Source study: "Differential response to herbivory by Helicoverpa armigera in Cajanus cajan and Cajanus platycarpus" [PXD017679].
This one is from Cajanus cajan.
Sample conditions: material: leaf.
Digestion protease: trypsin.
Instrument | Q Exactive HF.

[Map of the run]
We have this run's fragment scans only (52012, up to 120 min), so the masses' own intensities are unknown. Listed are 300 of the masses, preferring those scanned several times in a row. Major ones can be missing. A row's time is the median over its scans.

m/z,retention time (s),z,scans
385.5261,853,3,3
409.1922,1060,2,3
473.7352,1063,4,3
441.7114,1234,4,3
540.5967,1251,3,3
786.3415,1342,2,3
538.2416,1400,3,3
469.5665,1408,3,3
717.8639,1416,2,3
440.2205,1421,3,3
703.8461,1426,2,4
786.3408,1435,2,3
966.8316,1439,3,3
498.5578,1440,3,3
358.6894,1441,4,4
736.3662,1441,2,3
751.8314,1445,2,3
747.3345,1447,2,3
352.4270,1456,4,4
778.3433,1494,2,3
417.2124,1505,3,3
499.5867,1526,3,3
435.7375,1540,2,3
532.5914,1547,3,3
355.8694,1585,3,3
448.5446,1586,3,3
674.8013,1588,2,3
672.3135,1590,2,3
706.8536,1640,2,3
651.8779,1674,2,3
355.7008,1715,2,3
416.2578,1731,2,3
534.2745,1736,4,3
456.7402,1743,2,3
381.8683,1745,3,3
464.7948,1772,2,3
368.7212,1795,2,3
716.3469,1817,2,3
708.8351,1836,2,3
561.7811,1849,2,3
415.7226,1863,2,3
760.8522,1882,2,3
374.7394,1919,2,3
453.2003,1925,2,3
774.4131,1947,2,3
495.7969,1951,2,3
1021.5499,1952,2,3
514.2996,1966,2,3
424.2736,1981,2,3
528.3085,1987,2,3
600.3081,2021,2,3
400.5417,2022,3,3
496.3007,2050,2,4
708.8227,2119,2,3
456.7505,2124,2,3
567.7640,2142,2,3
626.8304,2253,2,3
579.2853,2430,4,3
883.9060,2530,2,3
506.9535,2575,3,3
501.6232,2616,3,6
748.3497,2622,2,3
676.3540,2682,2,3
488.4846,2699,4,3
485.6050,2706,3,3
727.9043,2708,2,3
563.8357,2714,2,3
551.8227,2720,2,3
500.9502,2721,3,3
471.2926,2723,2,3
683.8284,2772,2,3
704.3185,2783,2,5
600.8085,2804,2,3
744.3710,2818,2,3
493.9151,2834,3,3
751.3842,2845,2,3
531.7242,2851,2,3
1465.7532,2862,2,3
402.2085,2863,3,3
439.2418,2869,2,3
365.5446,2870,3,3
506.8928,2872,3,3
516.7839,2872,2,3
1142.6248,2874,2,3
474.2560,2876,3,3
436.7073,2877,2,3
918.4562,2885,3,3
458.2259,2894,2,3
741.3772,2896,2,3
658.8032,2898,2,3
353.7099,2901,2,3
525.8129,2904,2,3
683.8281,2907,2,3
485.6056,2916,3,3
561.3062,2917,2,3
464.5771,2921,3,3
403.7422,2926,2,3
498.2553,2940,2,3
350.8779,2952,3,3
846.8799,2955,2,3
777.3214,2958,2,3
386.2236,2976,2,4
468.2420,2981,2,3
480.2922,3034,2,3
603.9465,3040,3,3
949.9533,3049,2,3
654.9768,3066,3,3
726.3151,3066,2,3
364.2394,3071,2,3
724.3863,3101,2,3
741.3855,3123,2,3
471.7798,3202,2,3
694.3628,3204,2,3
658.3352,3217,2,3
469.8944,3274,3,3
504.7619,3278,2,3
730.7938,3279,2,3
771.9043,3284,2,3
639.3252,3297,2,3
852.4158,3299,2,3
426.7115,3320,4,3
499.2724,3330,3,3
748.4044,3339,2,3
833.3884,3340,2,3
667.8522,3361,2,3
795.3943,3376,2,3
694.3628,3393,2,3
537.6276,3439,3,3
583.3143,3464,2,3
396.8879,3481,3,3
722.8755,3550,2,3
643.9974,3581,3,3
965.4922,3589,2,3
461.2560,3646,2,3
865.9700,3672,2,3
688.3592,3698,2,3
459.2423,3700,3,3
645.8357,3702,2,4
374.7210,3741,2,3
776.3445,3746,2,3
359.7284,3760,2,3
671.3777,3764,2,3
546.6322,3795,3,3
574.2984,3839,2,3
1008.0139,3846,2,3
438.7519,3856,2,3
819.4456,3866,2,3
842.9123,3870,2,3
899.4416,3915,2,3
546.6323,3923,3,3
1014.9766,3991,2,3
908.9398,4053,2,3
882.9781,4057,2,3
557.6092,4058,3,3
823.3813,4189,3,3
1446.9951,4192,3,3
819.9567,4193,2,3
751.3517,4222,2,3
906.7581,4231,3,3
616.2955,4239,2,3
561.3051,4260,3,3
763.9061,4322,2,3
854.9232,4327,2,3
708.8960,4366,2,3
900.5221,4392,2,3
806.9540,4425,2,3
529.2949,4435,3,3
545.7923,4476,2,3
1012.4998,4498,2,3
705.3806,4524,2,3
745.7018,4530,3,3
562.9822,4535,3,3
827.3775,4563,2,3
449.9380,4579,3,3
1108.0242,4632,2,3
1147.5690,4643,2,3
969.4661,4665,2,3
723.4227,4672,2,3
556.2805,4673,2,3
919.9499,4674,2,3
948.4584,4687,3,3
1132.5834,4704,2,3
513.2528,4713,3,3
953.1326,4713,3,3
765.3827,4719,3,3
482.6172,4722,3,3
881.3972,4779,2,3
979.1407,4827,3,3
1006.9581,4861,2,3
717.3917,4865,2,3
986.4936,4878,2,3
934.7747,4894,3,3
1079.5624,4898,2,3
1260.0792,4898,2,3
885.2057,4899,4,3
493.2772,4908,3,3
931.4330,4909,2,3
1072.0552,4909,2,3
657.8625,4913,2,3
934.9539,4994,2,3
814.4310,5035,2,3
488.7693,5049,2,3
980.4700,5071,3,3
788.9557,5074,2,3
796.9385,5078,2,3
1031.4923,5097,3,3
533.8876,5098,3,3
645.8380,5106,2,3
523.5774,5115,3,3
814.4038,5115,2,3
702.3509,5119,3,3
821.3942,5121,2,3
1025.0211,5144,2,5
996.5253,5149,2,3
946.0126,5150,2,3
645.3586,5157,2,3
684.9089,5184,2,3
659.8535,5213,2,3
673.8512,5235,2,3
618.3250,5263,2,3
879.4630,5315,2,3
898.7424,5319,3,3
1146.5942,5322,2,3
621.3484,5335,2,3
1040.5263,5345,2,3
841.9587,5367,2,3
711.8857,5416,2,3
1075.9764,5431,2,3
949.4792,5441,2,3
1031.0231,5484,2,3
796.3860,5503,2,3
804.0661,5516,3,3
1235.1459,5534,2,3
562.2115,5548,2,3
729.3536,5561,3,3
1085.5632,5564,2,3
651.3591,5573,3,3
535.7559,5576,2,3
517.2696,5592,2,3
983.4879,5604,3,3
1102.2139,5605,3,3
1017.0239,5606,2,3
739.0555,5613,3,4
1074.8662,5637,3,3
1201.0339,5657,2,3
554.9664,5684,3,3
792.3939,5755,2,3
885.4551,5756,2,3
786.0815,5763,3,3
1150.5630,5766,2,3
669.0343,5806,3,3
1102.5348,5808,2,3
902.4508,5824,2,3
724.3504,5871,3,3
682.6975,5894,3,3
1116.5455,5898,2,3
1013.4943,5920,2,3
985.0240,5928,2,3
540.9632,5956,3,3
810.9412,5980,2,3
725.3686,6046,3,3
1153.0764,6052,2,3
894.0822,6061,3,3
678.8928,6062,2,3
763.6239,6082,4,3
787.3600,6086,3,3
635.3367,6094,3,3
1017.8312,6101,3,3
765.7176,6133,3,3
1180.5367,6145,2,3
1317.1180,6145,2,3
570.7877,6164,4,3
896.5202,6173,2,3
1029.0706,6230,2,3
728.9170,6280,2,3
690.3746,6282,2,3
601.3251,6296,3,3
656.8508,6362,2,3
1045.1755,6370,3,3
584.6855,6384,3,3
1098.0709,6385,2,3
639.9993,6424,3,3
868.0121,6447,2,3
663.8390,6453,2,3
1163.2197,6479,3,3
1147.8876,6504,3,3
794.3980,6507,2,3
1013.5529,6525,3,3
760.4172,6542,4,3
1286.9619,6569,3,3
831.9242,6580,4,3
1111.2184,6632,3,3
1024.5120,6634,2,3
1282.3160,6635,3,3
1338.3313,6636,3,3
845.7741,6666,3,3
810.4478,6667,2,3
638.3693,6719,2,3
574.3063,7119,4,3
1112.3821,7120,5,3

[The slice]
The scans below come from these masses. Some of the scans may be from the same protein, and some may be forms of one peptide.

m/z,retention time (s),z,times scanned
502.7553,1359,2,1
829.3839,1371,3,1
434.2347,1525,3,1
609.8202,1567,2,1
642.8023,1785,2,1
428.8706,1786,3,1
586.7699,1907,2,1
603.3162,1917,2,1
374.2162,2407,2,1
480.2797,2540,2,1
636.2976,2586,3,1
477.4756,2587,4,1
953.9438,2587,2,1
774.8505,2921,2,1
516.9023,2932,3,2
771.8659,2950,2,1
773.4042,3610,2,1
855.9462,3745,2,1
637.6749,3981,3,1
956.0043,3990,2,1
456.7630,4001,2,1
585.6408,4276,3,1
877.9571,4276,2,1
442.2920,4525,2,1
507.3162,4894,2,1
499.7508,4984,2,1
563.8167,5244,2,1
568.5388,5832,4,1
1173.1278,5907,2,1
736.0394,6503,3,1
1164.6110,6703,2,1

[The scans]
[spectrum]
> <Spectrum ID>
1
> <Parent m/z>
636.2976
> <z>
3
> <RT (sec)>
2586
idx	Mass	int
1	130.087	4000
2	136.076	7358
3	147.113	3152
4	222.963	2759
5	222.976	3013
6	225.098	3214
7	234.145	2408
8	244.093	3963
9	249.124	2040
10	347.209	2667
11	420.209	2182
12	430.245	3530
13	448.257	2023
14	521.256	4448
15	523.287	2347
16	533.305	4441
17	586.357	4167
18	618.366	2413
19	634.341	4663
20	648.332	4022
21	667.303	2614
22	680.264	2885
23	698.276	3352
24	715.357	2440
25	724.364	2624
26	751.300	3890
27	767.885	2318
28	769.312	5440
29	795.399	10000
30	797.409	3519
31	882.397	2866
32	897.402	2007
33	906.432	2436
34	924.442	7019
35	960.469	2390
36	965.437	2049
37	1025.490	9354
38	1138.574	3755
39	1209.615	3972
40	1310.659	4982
Top candidate: AGDESHTALTEFDRTEK [99%]
Assigned peaks: 130.087 y1-NH3 | 147.113 y1 | 225.098 int. SH | 244.093 b3 | 533.305 y4 | 648.332 y5 | 680.264 b7-H2O | 698.276 b7 | 715.357 y12-H2O++ | 724.364 y12++ | 751.300 b8-H2O | 767.885 y13++ | 769.312 b8 | 795.399 y6 | 882.397 b9 | 906.432 y7-H2O | 924.442 y7 | 965.437 b10-H2O | 1025.490 y8 | 1138.574 y9 | 1209.615 y10 | 1310.659 y11

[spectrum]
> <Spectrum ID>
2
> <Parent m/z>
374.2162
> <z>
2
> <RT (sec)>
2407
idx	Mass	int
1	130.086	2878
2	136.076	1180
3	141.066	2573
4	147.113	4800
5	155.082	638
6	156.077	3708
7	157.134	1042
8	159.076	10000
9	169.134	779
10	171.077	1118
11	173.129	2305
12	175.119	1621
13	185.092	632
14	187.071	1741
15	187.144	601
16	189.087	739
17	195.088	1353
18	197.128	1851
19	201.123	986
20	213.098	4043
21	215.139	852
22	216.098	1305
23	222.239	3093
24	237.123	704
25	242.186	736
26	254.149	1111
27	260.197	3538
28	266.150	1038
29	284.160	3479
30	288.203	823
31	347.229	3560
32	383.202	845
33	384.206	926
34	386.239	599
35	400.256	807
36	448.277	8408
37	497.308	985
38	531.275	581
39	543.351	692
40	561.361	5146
Top candidate: DAITSLK [99%]
Assigned peaks: 130.086 y1-NH3 | 147.113 y1 | 159.076 a2 | 171.077 int. TS-H2O | 173.129 int. SL-CO | 187.071 b2 | 187.144 int. IT-CO | 189.087 int. TS | 197.128 int. IT-H2O | 201.123 int. SL | 215.139 int. IT | 242.186 y2-H2O | 260.197 y2 | 347.229 y3 | 448.277 y4 | 543.351 y5-H2O | 561.361 y5

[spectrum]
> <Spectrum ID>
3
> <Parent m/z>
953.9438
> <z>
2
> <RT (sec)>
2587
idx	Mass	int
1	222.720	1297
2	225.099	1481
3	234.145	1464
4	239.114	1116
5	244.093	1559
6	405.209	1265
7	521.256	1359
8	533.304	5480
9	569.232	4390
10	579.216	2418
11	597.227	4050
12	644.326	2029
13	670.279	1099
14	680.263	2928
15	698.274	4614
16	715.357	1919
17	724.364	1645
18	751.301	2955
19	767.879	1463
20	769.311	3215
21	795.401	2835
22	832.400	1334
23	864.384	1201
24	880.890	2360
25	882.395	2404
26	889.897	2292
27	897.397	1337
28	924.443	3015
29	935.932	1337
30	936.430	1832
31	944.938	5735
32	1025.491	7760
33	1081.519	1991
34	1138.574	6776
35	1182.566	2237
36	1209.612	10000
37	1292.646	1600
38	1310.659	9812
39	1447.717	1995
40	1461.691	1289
Same neutral mass as scan 1, in a different charge state and at about the same time. Shared peaks include scan 1's y6, y7, y8, y9, y10, y11, y12++ and y13++.
Top candidate: AGDESHTALTEFDRTEK [99%]
Assigned peaks: 225.099 int. SH | 239.114 int. HT | 244.093 b3 | 533.304 y4 | 569.232 a6 | 579.216 b6-H2O | 597.227 b6 | 670.279 a7 | 680.263 b7-H2O | 698.274 b7 | 715.357 y12-H2O++ | 724.364 y12++ | 751.301 b8-H2O | 767.879 y13++ | 769.311 b8 | 795.401 y6 | 832.400 y14++ | 864.384 b9-H2O | 880.890 b16++ | 882.395 b9 | 924.443 y7 | 944.938 precursor-H2O++ | 1025.491 y8 | 1138.574 y9 | 1209.612 y10 | 1292.646 y11-H2O | 1310.659 y11 | 1447.717 y12

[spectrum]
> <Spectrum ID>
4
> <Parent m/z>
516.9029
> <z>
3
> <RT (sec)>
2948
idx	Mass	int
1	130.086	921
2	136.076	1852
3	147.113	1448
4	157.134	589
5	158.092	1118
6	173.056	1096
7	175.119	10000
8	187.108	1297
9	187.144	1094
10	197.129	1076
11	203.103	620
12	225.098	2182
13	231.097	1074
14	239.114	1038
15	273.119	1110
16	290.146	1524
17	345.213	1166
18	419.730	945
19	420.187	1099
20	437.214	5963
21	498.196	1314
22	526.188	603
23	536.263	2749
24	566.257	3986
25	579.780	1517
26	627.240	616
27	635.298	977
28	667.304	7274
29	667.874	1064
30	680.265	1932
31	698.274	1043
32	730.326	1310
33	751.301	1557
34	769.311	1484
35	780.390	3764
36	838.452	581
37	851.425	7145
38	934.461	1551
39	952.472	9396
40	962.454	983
Compared with scan 1, the neutral mass is about 358.18 Da lighter. Recurring here: scan 1's b7 and b8. Moved by the same mass: that scan's y4 to 175.119 (y1 here), y5 to 290.146 (y2 here), y6 to 437.214 (y3 here), y7 to 566.257 (y4 here), y8 to 667.304 (y5 here).
Top candidate: AGDESHTALTEFDR [99%]
Assigned peaks: 158.092 y1-NH3 | 173.056 int. GD | 175.119 y1 | 203.103 int. TE-CO | 225.098 int. SH | 231.097 int. TE | 239.114 int. HT | 273.119 y2-NH3 | 290.146 y2 | 420.187 y3-NH3 | 437.214 y3 | 536.263 y9-H2O++ | 566.257 y4 | 579.780 y10-H2O++ | 667.304 y5 | 680.265 b7-H2O | 698.274 b7 | 730.326 y13-H2O++ | 751.301 b8-H2O | 769.311 b8 | 780.390 y6 | 851.425 y7 | 934.461 y8-H2O | 952.472 y8

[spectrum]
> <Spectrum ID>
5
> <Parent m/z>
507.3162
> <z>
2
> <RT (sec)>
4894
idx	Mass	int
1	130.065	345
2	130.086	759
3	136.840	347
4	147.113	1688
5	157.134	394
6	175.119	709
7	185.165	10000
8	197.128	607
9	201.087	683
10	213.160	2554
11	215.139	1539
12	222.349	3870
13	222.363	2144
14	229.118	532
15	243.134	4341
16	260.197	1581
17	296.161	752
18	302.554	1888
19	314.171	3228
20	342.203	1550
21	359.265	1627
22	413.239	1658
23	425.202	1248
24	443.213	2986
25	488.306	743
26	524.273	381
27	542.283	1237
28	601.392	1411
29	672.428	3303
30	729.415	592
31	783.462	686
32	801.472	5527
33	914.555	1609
Top candidate: VLEALEVLK [99%]
Assigned peaks: 130.086 y1-NH3 | 147.113 y1 | 185.165 a2 | 201.087 int. EA | 213.160 b2 | 215.139 int. LE-CO | 229.118 int. EV | 243.134 int. LE | 260.197 y2 | 296.161 int. LEA-H2O | 314.171 int. LEA | 342.203 b3 | 359.265 y3 | 413.239 b4 | 443.213 int. EALE | 488.306 y4 | 601.392 y5 | 672.428 y6 | 783.462 y7-H2O | 801.472 y7 | 914.555 y8

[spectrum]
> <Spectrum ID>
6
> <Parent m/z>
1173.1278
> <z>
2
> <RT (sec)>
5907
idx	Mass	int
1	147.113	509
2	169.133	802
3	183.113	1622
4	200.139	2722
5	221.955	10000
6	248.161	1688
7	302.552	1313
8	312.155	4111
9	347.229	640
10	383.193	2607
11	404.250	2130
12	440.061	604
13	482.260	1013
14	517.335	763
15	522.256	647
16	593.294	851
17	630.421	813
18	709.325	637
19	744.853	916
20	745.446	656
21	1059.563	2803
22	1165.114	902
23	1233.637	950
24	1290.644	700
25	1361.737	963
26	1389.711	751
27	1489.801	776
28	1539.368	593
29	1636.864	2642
Top candidate: QVPVDAVFQKDEMIDIIGVTK [99%]
Assigned peaks: 147.113 y1 | 200.139 a2 | 248.161 y2 | 312.155 int. PVD | 347.229 y3 | 383.193 int. PVDA | 404.250 y4 | 482.260 int. PVDAV | 517.335 y5 | 522.256 b5-NH3 | 593.294 b6-NH3 | 630.421 y6 | 745.446 y7 | 1059.563 y19++ | 1233.637 y11 | 1361.737 y12 | 1489.801 y13 | 1636.864 y14

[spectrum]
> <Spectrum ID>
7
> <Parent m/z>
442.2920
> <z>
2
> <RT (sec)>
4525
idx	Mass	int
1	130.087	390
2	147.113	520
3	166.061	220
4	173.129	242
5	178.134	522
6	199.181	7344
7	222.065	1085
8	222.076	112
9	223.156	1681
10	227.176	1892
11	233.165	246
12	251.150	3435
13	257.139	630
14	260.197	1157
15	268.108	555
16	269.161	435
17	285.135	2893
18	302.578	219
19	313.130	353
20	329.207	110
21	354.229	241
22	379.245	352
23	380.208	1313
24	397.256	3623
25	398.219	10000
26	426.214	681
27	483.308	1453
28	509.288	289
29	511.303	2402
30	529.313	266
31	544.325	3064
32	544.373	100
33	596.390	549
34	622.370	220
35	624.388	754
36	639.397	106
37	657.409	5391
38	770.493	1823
Top candidate: LLLFHLK [98%]
Assigned peaks: 130.087 y1-NH3 | 147.113 y1 | 199.181 a2 | 223.156 int. HL-CO | 227.176 b2 | 251.150 int. HL | 257.139 int. FH-CO | 260.197 y2 | 285.135 int. FH | 329.207 y5++ | 379.245 y3-H2O | 397.256 y3 | 398.219 int. LFH | 511.303 int. LLFH | 544.325 y4 | 596.390 a5 | 624.388 b5 | 657.409 y5 | 770.493 y6

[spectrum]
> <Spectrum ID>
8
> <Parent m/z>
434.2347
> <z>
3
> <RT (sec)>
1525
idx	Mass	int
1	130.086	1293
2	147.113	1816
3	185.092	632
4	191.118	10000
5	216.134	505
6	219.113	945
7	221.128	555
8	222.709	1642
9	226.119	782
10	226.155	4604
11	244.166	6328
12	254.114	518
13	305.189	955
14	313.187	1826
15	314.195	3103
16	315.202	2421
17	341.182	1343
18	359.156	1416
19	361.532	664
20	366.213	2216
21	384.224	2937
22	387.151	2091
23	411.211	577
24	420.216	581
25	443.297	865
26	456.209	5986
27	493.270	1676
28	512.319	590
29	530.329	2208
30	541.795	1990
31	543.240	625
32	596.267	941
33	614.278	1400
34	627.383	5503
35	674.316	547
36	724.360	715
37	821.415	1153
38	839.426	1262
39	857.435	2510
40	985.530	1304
Top candidate: AFPKDDPSKAPK [99%]
Assigned peaks: 130.086 y1-NH3 | 147.113 y1 | 185.092 int. PS | 191.118 a2 | 216.134 int. SK | 219.113 b2 | 226.155 y2-H2O | 244.166 y2 | 305.189 y6-H2O++ | 313.187 int. PSK | 314.195 y6++ | 315.202 y3 | 341.182 int. PKD | 359.156 int. KDD | 361.532 y10+++ | 384.224 int. PSKA | 420.216 y8-H2O++ | 443.297 y4 | 456.209 int. PKDD | 493.270 y9++ | 512.319 y5-H2O | 530.329 y5 | 541.795 y10++ | 627.383 y6 | 674.316 b6 | 839.426 y8-H2O | 857.435 y8 | 985.530 y9

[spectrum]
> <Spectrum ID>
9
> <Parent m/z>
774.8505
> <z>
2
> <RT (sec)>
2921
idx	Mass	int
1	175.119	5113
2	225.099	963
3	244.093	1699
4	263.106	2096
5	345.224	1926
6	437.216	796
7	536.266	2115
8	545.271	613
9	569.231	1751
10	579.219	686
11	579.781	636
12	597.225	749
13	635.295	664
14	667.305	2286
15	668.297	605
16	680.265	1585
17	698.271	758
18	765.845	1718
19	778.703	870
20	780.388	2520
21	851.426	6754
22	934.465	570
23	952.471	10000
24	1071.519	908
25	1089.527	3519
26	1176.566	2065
The same neutral mass as scan 4, in a different charge state and at about the same time. Shared peaks include scan 4's b7, y1, y3, y5, y6, y7 and y8.
Top candidate: AGDESHTALTEFDR [99%]
Assigned peaks: 175.119 y1 | 225.099 int. SH | 244.093 b3 | 437.216 y3 | 536.266 y9-H2O++ | 545.271 y9++ | 569.231 a6 | 579.219 b6-H2O | 579.781 y10-H2O++ | 597.225 b6 | 667.305 y5 | 680.265 b7-H2O | 698.271 b7 | 765.845 precursor-H2O++ | 780.388 y6 | 851.426 y7 | 934.465 y8-H2O | 952.471 y8 | 1071.519 y9-H2O | 1089.527 y9 | 1176.566 y10

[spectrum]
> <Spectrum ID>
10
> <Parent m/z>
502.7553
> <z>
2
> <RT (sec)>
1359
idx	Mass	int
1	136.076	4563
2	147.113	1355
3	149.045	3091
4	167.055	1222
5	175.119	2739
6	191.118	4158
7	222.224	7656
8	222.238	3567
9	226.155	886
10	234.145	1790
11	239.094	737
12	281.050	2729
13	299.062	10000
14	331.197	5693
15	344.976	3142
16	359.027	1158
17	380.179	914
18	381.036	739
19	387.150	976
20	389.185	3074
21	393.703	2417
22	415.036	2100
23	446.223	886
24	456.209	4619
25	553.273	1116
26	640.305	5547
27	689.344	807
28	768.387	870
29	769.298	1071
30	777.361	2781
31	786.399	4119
Compared with scan 8, this peptide measures about 296.19 Da lighter. Shared peaks include scan 8's y1. Shifted by that mass, divided by the ion's charge: scan 8's y5 to 234.145 (y2 here), y6 to 331.197 (y3 here), y9 to 689.344 (y6 here), y10++ to 393.703 (y7++ here).
Top candidate: AFPKDDPSK [95%]
Assigned peaks: 147.113 y1 | 191.118 a2 | 234.145 y2 | 331.197 y3 | 393.703 y7++ | 446.223 y4 | 456.209 int. PKDD | 689.344 y6 | 768.387 y7-H2O | 786.399 y7

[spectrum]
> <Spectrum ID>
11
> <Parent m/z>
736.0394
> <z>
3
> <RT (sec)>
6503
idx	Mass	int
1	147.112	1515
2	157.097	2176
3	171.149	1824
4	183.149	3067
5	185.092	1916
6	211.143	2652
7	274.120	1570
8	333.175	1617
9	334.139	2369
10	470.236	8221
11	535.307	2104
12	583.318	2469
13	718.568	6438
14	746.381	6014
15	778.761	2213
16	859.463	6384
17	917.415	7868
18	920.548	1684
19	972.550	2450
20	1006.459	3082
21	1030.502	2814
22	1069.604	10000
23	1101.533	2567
Top candidate: SPVGNFAAFDMPLLYIHGEK [99%]
Assigned peaks: 147.112 y1 | 157.097 a2 | 183.149 int. PL-CO | 185.092 b2 | 211.143 int. PL | 333.175 y3 | 334.139 int. AFD | 470.236 y4 | 535.307 y9++ | 583.318 y5 | 746.381 y6 | 859.463 y7 | 972.550 y8 | 1006.459 b10 | 1030.502 b19++ | 1069.604 y9

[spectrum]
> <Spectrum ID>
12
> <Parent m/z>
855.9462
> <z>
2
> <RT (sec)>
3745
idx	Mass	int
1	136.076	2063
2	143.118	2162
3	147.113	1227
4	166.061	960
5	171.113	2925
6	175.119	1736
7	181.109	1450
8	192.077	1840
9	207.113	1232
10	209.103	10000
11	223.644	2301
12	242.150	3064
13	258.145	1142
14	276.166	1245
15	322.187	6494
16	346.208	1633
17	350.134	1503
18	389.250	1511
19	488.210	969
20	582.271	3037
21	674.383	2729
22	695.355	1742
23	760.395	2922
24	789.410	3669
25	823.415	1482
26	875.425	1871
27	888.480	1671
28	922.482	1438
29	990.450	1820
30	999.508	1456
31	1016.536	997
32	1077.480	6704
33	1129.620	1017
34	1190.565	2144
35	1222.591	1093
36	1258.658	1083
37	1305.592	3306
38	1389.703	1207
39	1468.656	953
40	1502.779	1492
Top candidate: AHLMEIQVN(+0.98)GGTIAQK [99%]
Assigned peaks: 147.113 y1 | 181.109 a2 | 209.103 b2 | 242.150 int. IQ | 258.145 y2-NH3 | 322.187 b3 | 346.208 y3 | 582.271 b5 | 674.383 y7 | 695.355 b6 | 789.410 y8 | 823.415 b7 | 888.480 y9 | 922.482 b8 | 999.508 y10-NH3 | 1016.536 y10 | 1129.620 y11 | 1258.658 y12 | 1389.703 y13 | 1502.779 y14

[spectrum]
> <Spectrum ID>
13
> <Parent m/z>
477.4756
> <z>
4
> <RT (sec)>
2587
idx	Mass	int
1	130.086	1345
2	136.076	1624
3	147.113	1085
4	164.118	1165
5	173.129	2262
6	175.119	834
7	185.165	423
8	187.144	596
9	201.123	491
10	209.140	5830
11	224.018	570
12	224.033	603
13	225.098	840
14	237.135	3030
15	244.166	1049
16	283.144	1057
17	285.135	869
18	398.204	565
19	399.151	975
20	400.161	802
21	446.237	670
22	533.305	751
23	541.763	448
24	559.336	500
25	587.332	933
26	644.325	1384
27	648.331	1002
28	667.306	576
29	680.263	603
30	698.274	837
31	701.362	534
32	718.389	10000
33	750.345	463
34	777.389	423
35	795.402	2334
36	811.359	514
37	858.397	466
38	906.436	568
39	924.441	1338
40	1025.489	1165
The same neutral mass as scan 3, at another charge and at about the same time. Shared peaks include that scan's b7, y4, y6, y7 and y8.
Top candidate: AGDESHTALTEFDRTEK [90%]
Assigned peaks: 130.086 y1-NH3 | 147.113 y1 | 398.204 y6++ | 533.305 y4 | 648.331 y5 | 680.263 b7-H2O | 698.274 b7 | 777.389 y6-H2O | 795.402 y6 | 906.436 y7-H2O | 924.441 y7 | 1025.489 y8

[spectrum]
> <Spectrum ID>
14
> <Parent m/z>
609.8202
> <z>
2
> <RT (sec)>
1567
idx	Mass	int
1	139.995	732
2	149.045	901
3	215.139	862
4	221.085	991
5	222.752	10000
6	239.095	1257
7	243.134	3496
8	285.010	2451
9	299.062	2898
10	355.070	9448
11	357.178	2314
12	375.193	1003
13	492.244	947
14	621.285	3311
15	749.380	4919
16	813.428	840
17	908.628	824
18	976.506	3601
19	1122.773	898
Top candidate: IENIKEETSR [99%]
Assigned peaks: 215.139 a2 | 243.134 b2 | 357.178 b3 | 375.193 y6++ | 492.244 y4 | 621.285 y5 | 749.380 y6 | 976.506 y8

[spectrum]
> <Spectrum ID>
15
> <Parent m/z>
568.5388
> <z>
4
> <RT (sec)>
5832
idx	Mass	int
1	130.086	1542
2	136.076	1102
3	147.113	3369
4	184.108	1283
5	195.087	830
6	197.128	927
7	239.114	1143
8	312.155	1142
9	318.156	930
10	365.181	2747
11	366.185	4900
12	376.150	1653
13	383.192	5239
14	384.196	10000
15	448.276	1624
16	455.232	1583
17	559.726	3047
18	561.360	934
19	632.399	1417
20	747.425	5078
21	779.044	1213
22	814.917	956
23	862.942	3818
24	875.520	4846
Against scan 2, the neutral mass is about 1523.71 Da heavier. Shared peaks include scan 2's y1, y4 and y5.
Top candidate: NPPTHPSYEEMIKDAITSLK [90%]
Assigned peaks: 130.086 y1-NH3 | 136.076 imm. Y | 147.113 y1 | 184.108 a2 | 239.114 int. TH | 448.276 y4 | 561.360 y5 | 632.399 y6 | 747.425 y7 | 862.942 y15++ | 875.520 y8

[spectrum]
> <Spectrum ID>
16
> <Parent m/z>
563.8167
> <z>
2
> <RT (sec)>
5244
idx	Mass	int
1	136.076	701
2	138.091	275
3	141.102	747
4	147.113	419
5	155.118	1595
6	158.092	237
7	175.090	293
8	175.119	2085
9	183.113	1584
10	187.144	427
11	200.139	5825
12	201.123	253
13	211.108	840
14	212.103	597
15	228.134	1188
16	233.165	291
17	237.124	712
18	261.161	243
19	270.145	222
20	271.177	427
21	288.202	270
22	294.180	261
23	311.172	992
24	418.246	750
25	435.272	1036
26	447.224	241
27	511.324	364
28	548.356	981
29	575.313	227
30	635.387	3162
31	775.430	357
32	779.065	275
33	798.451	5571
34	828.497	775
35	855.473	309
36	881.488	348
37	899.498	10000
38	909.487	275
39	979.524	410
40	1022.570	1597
Top candidate: KAETFQKFK [35%]
Assigned peaks: 147.113 y1 | 183.113 b2-NH3 | 200.139 b2 | 294.180 y2 | 311.172 b3-H2O | 798.451 y6 | 909.487 y7-H2O

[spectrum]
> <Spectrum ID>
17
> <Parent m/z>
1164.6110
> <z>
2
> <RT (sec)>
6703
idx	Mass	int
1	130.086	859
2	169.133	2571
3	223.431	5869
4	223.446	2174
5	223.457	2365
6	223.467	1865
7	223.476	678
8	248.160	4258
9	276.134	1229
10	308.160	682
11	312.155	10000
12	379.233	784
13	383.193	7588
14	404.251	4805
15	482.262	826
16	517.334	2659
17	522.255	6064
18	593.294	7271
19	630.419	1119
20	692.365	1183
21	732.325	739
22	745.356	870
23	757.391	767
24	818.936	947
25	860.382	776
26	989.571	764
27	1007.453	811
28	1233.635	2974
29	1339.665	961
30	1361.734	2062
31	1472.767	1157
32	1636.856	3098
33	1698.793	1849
Relative to scan 6, the neutral mass is about 17.03 Da lighter. The peaks in common include that scan's y2, y4, y5, y6, y11, y12 and y14.
Top candidate: (-17.03)-QVPVDAVFQKDEMIDIIGVTK [99%]
Assigned peaks: 130.086 y1-NH3 | 248.160 y2 | 276.134 int. FQ | 308.160 b3 | 312.155 int. PVD | 383.193 int. PVDA | 404.251 y4 | 482.262 int. PVDAV | 517.334 y5 | 522.255 b5 | 593.294 b6 | 630.419 y6 | 692.365 b7 | 818.936 y14++ | 989.571 y9 | 1233.635 y11 | 1339.665 b12 | 1361.734 y12 | 1472.767 y13-NH3 | 1636.856 y14 | 1698.793 b15

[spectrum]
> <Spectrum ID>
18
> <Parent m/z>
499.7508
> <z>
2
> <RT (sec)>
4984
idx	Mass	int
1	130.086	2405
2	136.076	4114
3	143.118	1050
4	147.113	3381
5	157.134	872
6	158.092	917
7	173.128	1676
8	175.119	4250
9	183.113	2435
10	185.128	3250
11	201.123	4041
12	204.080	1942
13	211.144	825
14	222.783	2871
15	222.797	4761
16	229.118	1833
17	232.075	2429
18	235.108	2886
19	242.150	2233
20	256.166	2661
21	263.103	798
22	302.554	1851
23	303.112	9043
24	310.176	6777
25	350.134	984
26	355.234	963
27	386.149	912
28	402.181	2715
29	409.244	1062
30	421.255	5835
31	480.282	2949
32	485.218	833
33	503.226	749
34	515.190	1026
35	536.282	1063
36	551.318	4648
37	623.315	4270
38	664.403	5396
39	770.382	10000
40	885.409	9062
Top candidate: IDFSDFVR [99%]
Assigned peaks: 158.092 y1-NH3 | 175.119 y1 | 201.123 a2 | 229.118 b2 | 350.134 int. DFS | 421.255 y3 | 536.282 y4 | 623.315 y5 | 770.382 y6 | 885.409 y7
Another precursor seems to contribute: C(+57.02)AAVTETVLAAVYK, 3+, precursor 499.27. Ions: 147.113 y1 | 232.075 b2 | 303.112 b3 | 310.176 y2 | 402.181 b4 | 409.244 y3 | 480.282 y4 | 503.226 b5 | 551.318 y5 | 664.403 y6

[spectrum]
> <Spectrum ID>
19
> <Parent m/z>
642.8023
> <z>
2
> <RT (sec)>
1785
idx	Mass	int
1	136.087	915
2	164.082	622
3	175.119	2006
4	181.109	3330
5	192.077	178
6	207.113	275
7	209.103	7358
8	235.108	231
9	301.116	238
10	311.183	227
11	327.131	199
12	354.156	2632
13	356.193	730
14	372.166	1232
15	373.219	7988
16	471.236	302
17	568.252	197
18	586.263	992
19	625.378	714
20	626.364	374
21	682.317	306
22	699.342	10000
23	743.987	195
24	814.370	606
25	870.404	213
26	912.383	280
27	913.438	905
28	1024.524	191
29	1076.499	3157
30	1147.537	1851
Top candidate: HAYVDPNDPTR [99%]
Assigned peaks: 175.119 y1 | 181.109 a2 | 207.113 int. AY-CO | 209.103 b2 | 235.108 int. AY | 327.131 int. DPN | 354.156 b3-H2O | 356.193 y3-NH3 | 372.166 b3 | 373.219 y3 | 471.236 b4 | 568.252 b5-H2O | 586.263 b5 | 682.317 y6-NH3 | 699.342 y6 | 814.370 y7 | 912.383 b8 | 913.438 y8 | 1076.499 y9 | 1147.537 y10

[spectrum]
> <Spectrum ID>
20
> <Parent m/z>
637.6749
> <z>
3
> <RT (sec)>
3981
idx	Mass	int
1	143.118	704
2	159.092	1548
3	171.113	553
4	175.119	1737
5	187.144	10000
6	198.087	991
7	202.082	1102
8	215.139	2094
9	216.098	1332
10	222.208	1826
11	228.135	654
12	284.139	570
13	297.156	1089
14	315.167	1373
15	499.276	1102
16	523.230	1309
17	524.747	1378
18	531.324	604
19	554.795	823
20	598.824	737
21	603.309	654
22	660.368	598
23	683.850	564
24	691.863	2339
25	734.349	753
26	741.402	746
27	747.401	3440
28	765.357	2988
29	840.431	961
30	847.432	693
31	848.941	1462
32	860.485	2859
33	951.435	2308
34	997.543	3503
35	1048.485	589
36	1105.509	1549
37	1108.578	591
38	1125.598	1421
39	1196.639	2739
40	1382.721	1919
Top candidate: TLNTVWAQHLSEEVKR [99%]
Assigned peaks: 159.092 imm. W | 175.119 y1 | 187.144 a2 | 198.087 int. NT-H2O | 215.139 b2 | 216.098 int. NT | 228.135 int. LN | 297.156 int. NTV-H2O | 315.167 int. NTV | 499.276 y8++ | 531.324 y4 | 554.795 y9-NH3++ | 598.824 y10++ | 660.368 y5 | 691.863 y11++ | 741.402 y12++ | 747.401 y6 | 840.431 y14-NH3++ | 848.941 y14++ | 860.485 y7 | 997.543 y8 | 1108.578 y9-NH3 | 1125.598 y9 | 1196.639 y10 | 1382.721 y11

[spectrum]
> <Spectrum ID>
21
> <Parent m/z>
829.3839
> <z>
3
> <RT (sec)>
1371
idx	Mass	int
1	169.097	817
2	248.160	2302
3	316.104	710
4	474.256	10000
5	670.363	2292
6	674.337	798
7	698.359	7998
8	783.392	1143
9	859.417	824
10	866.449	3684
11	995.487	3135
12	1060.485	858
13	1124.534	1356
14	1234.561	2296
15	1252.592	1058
Top candidate: RPAQSSAPAEEQSSSNGQAEPETK [90%]
Assigned peaks: 169.097 int. PA | 248.160 y2 | 474.256 y4 | 670.363 a7 | 674.337 y6 | 698.359 b7 | 859.417 y8 | 866.449 b9 | 995.487 b10 | 1060.485 y10 | 1124.534 b11 | 1234.561 y12 | 1252.592 b12

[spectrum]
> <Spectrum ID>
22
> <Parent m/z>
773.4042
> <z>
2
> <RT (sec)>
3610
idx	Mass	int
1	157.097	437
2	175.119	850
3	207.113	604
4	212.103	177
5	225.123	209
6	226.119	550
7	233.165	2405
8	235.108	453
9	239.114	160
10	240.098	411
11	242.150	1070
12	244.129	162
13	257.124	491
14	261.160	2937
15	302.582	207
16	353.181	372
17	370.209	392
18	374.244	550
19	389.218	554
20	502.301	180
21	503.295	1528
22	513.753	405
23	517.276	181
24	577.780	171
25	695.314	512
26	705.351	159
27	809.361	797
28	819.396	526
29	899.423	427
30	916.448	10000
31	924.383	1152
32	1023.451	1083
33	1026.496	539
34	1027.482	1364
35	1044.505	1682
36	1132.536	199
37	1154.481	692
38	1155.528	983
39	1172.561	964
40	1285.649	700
Top candidate: IFLQQPNSDSQLR [99%]
Assigned peaks: 175.119 y1 | 212.103 int. PN | 226.119 int. QP | 233.165 a2 | 242.150 int. LQ | 257.124 int. QQ | 261.160 b2 | 353.181 y6++ | 370.209 int. LQQ | 374.244 b3 | 389.218 int. FLQ | 502.301 b4 | 503.295 y4 | 513.753 y9-H2O++ | 517.276 int. FLQQ | 577.780 y10-H2O++ | 705.351 y6 | 819.396 y7 | 899.423 y8-NH3 | 916.448 y8 | 1026.496 b9-NH3 | 1027.482 y9-NH3 | 1044.505 y9 | 1155.528 y10-NH3 | 1172.561 y10 | 1285.649 y11

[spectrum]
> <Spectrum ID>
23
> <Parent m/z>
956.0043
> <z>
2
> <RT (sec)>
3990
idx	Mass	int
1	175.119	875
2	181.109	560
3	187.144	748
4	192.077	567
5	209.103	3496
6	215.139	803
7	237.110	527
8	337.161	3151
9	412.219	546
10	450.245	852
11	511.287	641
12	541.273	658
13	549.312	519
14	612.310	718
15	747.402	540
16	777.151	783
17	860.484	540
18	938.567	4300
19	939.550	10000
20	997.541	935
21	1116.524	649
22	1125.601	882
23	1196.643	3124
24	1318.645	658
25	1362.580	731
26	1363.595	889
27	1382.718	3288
Same neutral mass as scan 20, at another charge and at about the same time. The peaks in common include that scan's b2, y1, y6, y7, y8, y9, y10 and y11.
Top candidate: TLNTVWAQHLSEEVKR [99%]
Assigned peaks: 175.119 y1 | 187.144 a2 | 215.139 b2 | 337.161 int. AQH | 412.219 b4-H2O | 450.245 int. AQHL | 511.287 b5-H2O | 747.402 y6 | 860.484 y7 | 997.541 y8 | 1125.601 y9 | 1196.643 y10 | 1382.718 y11

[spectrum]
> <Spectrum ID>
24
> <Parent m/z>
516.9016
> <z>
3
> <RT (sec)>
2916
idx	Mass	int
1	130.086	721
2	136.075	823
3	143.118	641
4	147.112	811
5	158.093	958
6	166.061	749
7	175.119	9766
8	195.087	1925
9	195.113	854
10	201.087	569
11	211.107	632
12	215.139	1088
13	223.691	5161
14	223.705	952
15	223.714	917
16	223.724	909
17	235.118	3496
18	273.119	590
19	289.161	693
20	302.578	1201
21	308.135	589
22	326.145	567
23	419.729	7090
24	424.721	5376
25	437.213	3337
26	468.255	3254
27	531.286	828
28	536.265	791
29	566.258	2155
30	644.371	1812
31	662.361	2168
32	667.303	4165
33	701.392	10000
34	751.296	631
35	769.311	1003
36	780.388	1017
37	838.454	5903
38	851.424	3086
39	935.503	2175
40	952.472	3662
Same neutral mass as scan 9, in a different charge state and at about the same time. Recurring here: that scan's y1, y3, y5, y6, y7 and y8.
Top candidate: AGDESHTALTEFDR [99%]
Assigned peaks: 158.093 y1-NH3 | 175.119 y1 | 273.119 y2-NH3 | 308.135 int. SHT-H2O | 326.145 int. SHT | 437.213 y3 | 536.265 y9-H2O++ | 566.258 y4 | 667.303 y5 | 751.296 b8-H2O | 769.311 b8 | 780.388 y6 | 851.424 y7 | 952.472 y8

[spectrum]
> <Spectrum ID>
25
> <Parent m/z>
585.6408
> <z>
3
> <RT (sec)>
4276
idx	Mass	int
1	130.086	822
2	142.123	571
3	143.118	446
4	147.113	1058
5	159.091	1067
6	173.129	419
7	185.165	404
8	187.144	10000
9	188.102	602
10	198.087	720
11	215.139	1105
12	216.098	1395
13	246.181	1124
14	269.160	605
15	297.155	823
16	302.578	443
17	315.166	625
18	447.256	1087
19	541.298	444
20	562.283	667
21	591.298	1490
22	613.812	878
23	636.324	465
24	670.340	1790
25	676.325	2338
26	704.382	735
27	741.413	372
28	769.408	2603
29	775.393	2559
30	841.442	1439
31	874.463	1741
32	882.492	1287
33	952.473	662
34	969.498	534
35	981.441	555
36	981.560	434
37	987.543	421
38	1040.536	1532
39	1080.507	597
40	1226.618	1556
Relative to scan 23, this peptide measures about 156.09 Da lighter. Recurring here: scan 23's b2. Moved by the same mass: that scan's y6 to 591.298 (y5 here), y7 to 704.382 (y6 here), y8 to 841.442 (y7 here), y9 to 969.498 (y8 here), y10 to 1040.536 (y9 here).
Top candidate: TLNTVWAQHLSEEVK [99%]
Assigned peaks: 130.086 y1-NH3 | 147.113 y1 | 159.091 imm. W | 187.144 a2 | 188.102 int. NT-CO | 198.087 int. NT-H2O | 215.139 b2 | 216.098 int. NT | 246.181 y2 | 297.155 int. NTV-H2O | 315.166 int. NTV | 591.298 y5 | 613.812 y10++ | 704.382 y6 | 841.442 y7 | 952.473 y8-NH3 | 969.498 y8 | 1040.536 y9 | 1226.618 y10
Another precursor seems to contribute: KDSPLEVIVVNDSGGVK, 3+, precursor 585.99. Ions: 447.256 y5 | 541.298 b5 | 562.283 y6 | 670.340 b6 | 676.325 y7 | 769.408 b7 | 775.393 y8 | 874.463 y9 | 882.492 b8 | 981.560 b9 | 987.543 y10

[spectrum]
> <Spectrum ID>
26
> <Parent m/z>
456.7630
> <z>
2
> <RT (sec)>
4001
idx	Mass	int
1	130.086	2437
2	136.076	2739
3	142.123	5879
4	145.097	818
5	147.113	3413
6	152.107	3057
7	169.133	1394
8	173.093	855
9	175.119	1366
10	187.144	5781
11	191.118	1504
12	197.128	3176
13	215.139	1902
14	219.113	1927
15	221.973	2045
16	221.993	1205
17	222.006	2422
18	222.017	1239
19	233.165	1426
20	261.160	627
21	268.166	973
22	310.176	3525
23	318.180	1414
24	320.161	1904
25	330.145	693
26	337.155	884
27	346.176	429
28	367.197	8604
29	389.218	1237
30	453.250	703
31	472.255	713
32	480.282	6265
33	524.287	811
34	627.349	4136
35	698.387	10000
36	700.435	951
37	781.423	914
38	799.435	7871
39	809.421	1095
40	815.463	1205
Top candidate: LTAFLGYK [99%]
Assigned peaks: 130.086 y1-NH3 | 136.076 imm. Y | 145.097 int. TA-CO | 147.113 y1 | 173.093 int. TA | 187.144 a2 | 191.118 int. AF-CO | 197.128 b2-H2O | 215.139 b2 | 219.113 int. AF | 233.165 int. FL-CO | 261.160 int. FL | 268.166 b3-H2O | 310.176 y2 | 318.180 int. FLG | 320.161 int. TAF | 367.197 y3 | 389.218 int. AFLG | 480.282 y4 | 627.349 y5 | 698.387 y6 | 781.423 y7-H2O | 799.435 y7

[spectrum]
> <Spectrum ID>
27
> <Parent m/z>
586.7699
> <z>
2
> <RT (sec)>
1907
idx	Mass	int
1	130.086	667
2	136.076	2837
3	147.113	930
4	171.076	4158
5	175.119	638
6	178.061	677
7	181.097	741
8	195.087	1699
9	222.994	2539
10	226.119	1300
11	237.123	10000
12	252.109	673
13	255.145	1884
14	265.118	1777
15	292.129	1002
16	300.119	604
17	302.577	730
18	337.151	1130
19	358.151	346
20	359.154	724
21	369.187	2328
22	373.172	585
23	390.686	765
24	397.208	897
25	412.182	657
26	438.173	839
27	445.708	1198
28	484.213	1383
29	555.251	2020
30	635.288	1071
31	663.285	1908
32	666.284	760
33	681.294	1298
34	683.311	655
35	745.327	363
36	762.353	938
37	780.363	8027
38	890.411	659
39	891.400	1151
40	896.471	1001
Top candidate: TYQPQADGGHV [99%]
Assigned peaks: 136.076 imm. Y | 195.087 int. GH | 226.119 int. QP | 237.123 a2 | 252.109 int. GGH | 255.145 y2 | 265.118 b2 | 292.129 int. YQ | 369.187 y4 | 390.686 y8++ | 412.182 int. PQAD | 445.708 y9-H2O++ | 484.213 y5 | 555.251 y6 | 666.284 y7-NH3 | 683.311 y7 | 762.353 y8-H2O | 780.363 y8 | 890.411 y9-H2O | 891.400 y9-NH3

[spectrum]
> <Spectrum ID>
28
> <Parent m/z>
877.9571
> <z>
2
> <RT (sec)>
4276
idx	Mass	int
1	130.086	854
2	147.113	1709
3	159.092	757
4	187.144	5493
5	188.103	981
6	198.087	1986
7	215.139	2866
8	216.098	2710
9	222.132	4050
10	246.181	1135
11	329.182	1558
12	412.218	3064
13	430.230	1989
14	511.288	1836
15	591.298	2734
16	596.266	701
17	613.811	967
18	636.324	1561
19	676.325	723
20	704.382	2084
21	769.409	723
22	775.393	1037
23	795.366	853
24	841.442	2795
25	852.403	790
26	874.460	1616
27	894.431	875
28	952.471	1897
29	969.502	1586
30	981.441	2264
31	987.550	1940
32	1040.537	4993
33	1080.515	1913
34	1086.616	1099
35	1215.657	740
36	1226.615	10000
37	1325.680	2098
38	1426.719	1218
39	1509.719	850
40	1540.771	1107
Same neutral mass as scan 25, at another charge and at about the same time. Recurring here: that scan's y2, y5, y6, y7, y8, y9, y10 and y10++.
Top candidate: TLNTVWAQHLSEEVK [99%]
Assigned peaks: 130.086 y1-NH3 | 147.113 y1 | 159.092 imm. W | 187.144 a2 | 188.103 int. NT-CO | 198.087 int. NT-H2O | 215.139 b2 | 216.098 int. NT | 246.181 y2 | 329.182 b3 | 412.218 b4-H2O | 430.230 b4 | 511.288 b5-H2O | 591.298 y5 | 613.811 y10++ | 704.382 y6 | 841.442 y7 | 952.471 y8-NH3 | 969.502 y8 | 1040.537 y9 | 1226.615 y10 | 1325.680 y11 | 1426.719 y12 | 1509.719 b13 | 1540.771 y13

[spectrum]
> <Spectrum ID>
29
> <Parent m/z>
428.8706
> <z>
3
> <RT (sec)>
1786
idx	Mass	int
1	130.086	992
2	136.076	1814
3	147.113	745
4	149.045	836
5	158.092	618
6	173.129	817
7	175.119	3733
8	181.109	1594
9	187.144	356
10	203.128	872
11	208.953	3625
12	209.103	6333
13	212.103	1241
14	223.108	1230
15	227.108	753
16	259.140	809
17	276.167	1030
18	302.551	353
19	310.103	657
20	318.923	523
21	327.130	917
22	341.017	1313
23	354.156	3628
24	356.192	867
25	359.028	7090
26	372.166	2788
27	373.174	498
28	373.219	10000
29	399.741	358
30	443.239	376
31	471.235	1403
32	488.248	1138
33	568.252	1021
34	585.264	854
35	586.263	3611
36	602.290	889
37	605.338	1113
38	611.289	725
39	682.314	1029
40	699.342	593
Same neutral mass as scan 19, in a different charge state and at about the same time. Shared peaks include scan 19's b2, b3, b4, b5, y1, y3 and y6.
Top candidate: HAYVDPNDPTR [99%]
Assigned peaks: 136.076 imm. Y | 158.092 y1-NH3 | 175.119 y1 | 181.109 a2 | 209.103 b2 | 212.103 int. PN | 259.140 y2-NH3 | 276.167 y2 | 327.130 int. DPN | 354.156 b3-H2O | 356.192 y3-NH3 | 372.166 b3 | 373.219 y3 | 443.239 a4 | 471.235 b4 | 488.248 y4 | 568.252 b5-H2O | 585.264 y5-NH3 | 586.263 b5 | 602.290 y5 | 682.314 y6-NH3 | 699.342 y6

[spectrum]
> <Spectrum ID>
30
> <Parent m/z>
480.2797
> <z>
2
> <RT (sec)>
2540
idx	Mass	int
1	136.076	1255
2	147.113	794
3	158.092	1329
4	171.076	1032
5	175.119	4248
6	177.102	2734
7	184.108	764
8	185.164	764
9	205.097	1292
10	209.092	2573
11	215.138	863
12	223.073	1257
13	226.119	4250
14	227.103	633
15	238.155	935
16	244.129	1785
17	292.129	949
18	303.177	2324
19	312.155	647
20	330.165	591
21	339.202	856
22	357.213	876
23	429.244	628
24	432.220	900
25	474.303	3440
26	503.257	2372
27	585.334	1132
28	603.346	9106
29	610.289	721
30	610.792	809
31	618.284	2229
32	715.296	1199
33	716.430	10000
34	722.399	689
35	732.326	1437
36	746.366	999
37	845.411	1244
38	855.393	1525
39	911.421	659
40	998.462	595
Top candidate: DKIESLVR [95%]; or DKLESLVR [5%]
Leucine and isoleucine cannot be told apart here.
Assigned peaks for the leading candidate: 158.092 y1-NH3 | 175.119 y1 | 226.119 b2-H2O | 227.103 b2-NH3 | 244.129 b2 | 312.155 int. IES-H2O | 330.165 int. IES | 339.202 b3-H2O | 357.213 b3 | 474.303 y4 | 585.334 y5-H2O | 603.346 y5 | 716.430 y6

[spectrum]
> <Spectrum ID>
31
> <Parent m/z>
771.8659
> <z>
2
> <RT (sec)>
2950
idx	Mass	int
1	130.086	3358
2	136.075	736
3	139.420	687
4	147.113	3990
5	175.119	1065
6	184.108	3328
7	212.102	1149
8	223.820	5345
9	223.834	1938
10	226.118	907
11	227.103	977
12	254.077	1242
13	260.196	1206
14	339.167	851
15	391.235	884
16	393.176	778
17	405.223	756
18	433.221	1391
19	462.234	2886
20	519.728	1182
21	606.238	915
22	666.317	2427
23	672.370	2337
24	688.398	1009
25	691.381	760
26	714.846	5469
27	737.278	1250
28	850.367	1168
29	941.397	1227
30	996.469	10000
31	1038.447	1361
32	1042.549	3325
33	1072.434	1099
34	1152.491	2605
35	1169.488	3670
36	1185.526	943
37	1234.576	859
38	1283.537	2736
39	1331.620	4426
Top candidate: NPPTHPSYEEMIK [99%]
Assigned peaks: 130.086 y1-NH3 | 136.075 imm. Y | 147.113 y1 | 184.108 a2 | 212.102 b2 | 260.196 y2 | 391.235 y3 | 393.176 b4-NH3 | 433.221 int. PPTH | 606.238 int. PSYEE | 666.317 y11++ | 714.846 y12++ | 737.278 int. PSYEEM | 996.469 y8 | 1152.491 b10 | 1234.576 y10 | 1283.537 b11 | 1331.620 y11

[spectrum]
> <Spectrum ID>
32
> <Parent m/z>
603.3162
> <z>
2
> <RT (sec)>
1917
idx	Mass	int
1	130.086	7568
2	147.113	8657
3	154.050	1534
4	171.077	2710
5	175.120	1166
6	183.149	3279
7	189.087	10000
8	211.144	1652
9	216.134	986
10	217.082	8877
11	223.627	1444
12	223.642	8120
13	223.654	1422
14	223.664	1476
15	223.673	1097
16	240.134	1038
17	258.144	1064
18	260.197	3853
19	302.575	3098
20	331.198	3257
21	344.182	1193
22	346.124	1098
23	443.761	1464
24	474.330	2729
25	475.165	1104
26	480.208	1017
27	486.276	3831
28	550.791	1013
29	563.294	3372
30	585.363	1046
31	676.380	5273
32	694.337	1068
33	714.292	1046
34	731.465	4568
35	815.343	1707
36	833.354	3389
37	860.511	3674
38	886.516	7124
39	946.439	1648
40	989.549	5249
Top candidate: SEEEKETLLK [99%]
Assigned peaks: 130.086 y1-NH3 | 147.113 y1 | 189.087 a2 | 217.082 b2 | 240.134 int. EK-H2O | 258.144 int. EK | 260.197 y2 | 344.182 int. ETL | 346.124 b3 | 474.330 y4 | 475.165 b4 | 486.276 y8-H2O++ | 550.791 y9-H2O++ | 585.363 y5-H2O | 714.292 b6-H2O | 731.465 y6 | 815.343 b7-H2O | 833.354 b7 | 860.511 y7 | 946.439 b8 | 989.549 y8

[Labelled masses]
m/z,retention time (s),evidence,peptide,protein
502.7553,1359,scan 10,AFPKDDPSK,60S ribosomal protein L3 (A0A151S761)
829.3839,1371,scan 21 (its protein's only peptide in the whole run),RPAQSSAPAEEQSSSNGQAEPETK,protein-serine/threonine phosphatase (A0A151RNV9) (rests on one peptide)
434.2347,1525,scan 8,AFPKDDPSKAPK,60S ribosomal protein L3 (A0A151S761)
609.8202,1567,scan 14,IENIKEETSR,Cell division protease ftsH isogeny (A0A151RE74)
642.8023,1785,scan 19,HAYVDPNDPTR,UPF0664 stress-induced protein C29B12.11c (A0A151ST26)
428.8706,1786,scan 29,HAYVDPNDPTR,UPF0664 stress-induced protein C29B12.11c (A0A151ST26)
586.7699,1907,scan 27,TYQPQADGGHV,UPF0664 stress-induced protein C29B12.11c (A0A151ST26)
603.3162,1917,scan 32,SEEEKETLLK,Cell division protease ftsH isogeny (A0A151RE74)
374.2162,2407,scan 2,DAITSLK,Histone H1.2 (A0A151S378)
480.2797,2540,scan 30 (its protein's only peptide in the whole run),DKIESLVR,Glycosyltransferase (A0A151TZX1) (rests on one peptide)
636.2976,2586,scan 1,AGDESHTALTEFDRTEK,60S ribosomal protein L3 (A0A151S761)
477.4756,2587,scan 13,AGDESHTALTEFDRTEK,60S ribosomal protein L3 (A0A151S761)
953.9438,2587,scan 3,AGDESHTALTEFDRTEK,60S ribosomal protein L3 (A0A151S761)
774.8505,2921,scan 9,AGDESHTALTEFDR,60S ribosomal protein L3 (A0A151S761)
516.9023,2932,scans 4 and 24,AGDESHTALTEFDR,60S ribosomal protein L3 (A0A151S761)
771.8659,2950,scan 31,NPPTHPSYEEMIK,Histone H1.2 (A0A151S378)
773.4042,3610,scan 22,IFLQQPNSDSQLR,UPF0664 stress-induced protein C29B12.11c (A0A151ST26)
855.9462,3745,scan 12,AHLMEIQVN(+0.98)GGTIAQK,60S ribosomal protein L3 (A0A151S761)
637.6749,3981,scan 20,TLNTVWAQHLSEEVKR,60S ribosomal protein L3 (A0A151S761)
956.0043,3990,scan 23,TLNTVWAQHLSEEVKR,60S ribosomal protein L3 (A0A151S761)
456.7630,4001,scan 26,LTAFLGYK,60S ribosomal protein L3 (A0A151S761)
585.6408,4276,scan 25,TLNTVWAQHLSEEVK,60S ribosomal protein L3 (A0A151S761)
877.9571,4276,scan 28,TLNTVWAQHLSEEVK,60S ribosomal protein L3 (A0A151S761)
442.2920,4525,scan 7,LLLFHLK,Histone H1.2 (A0A151S378)
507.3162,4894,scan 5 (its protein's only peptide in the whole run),VLEALEVLK,Small ribosomal subunit protein bS20c (A0A151RNB0) (rests on one peptide)
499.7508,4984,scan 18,IDFSDFVR,Cell division protease ftsH isogeny (A0A151RE74)
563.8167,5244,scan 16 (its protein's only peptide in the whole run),KAETFQKFK (only a guess),"Retrovirus-related Pol polyprotein from transposon TNT 1-94 (A0A151U4P2), if the peptide is right (rests on one peptide)"
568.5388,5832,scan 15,NPPTHPSYEEMIKDAITSLK,Histone H1.2 (A0A151S378)
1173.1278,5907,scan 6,QVPVDAVFQKDEMIDIIGVTK,60S ribosomal protein L3 (A0A151S761)
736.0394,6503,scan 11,SPVGNFAAFDMPLLYIHGEK,UPF0664 stress-induced protein C29B12.11c (A0A151ST26)
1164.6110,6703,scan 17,(-17.03)-QVPVDAVFQKDEMIDIIGVTK,60S ribosomal protein L3 (A0A151S761)

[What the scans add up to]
- Scans 1, 3, 4, 6, 8, 9, 10, 12, 13, 17, 20, 23, 24, 25, 26 and 28: 9 peptides of 60S ribosomal protein L3 (KK1_027637, A0A151S761). These scans cover residues 31-50, 101-116, 179-194, 205-225 and 291-307 of its 389 residues.
- Scans 2, 7, 15 and 31: 4 peptides of Histone H1.2 (KK1_029070, A0A151S378). These scans cover residues 51-70 and 98-104 of its 226 residues.
- Scans 11, 19, 22, 27 and 29: 4 peptides of UPF0664 stress-induced protein C29B12.11c (KK1_004268, A0A151ST26). These scans cover residues 64-83, 170-193 and 196-206 of its 206 residues.
- Scans 14, 18 and 32: 3 peptides of Cell division protease ftsH isogeny (KK1_037694, A0A151RE74). These scans cover residues 135-142, 494-503 and 814-823 of its 841 residues.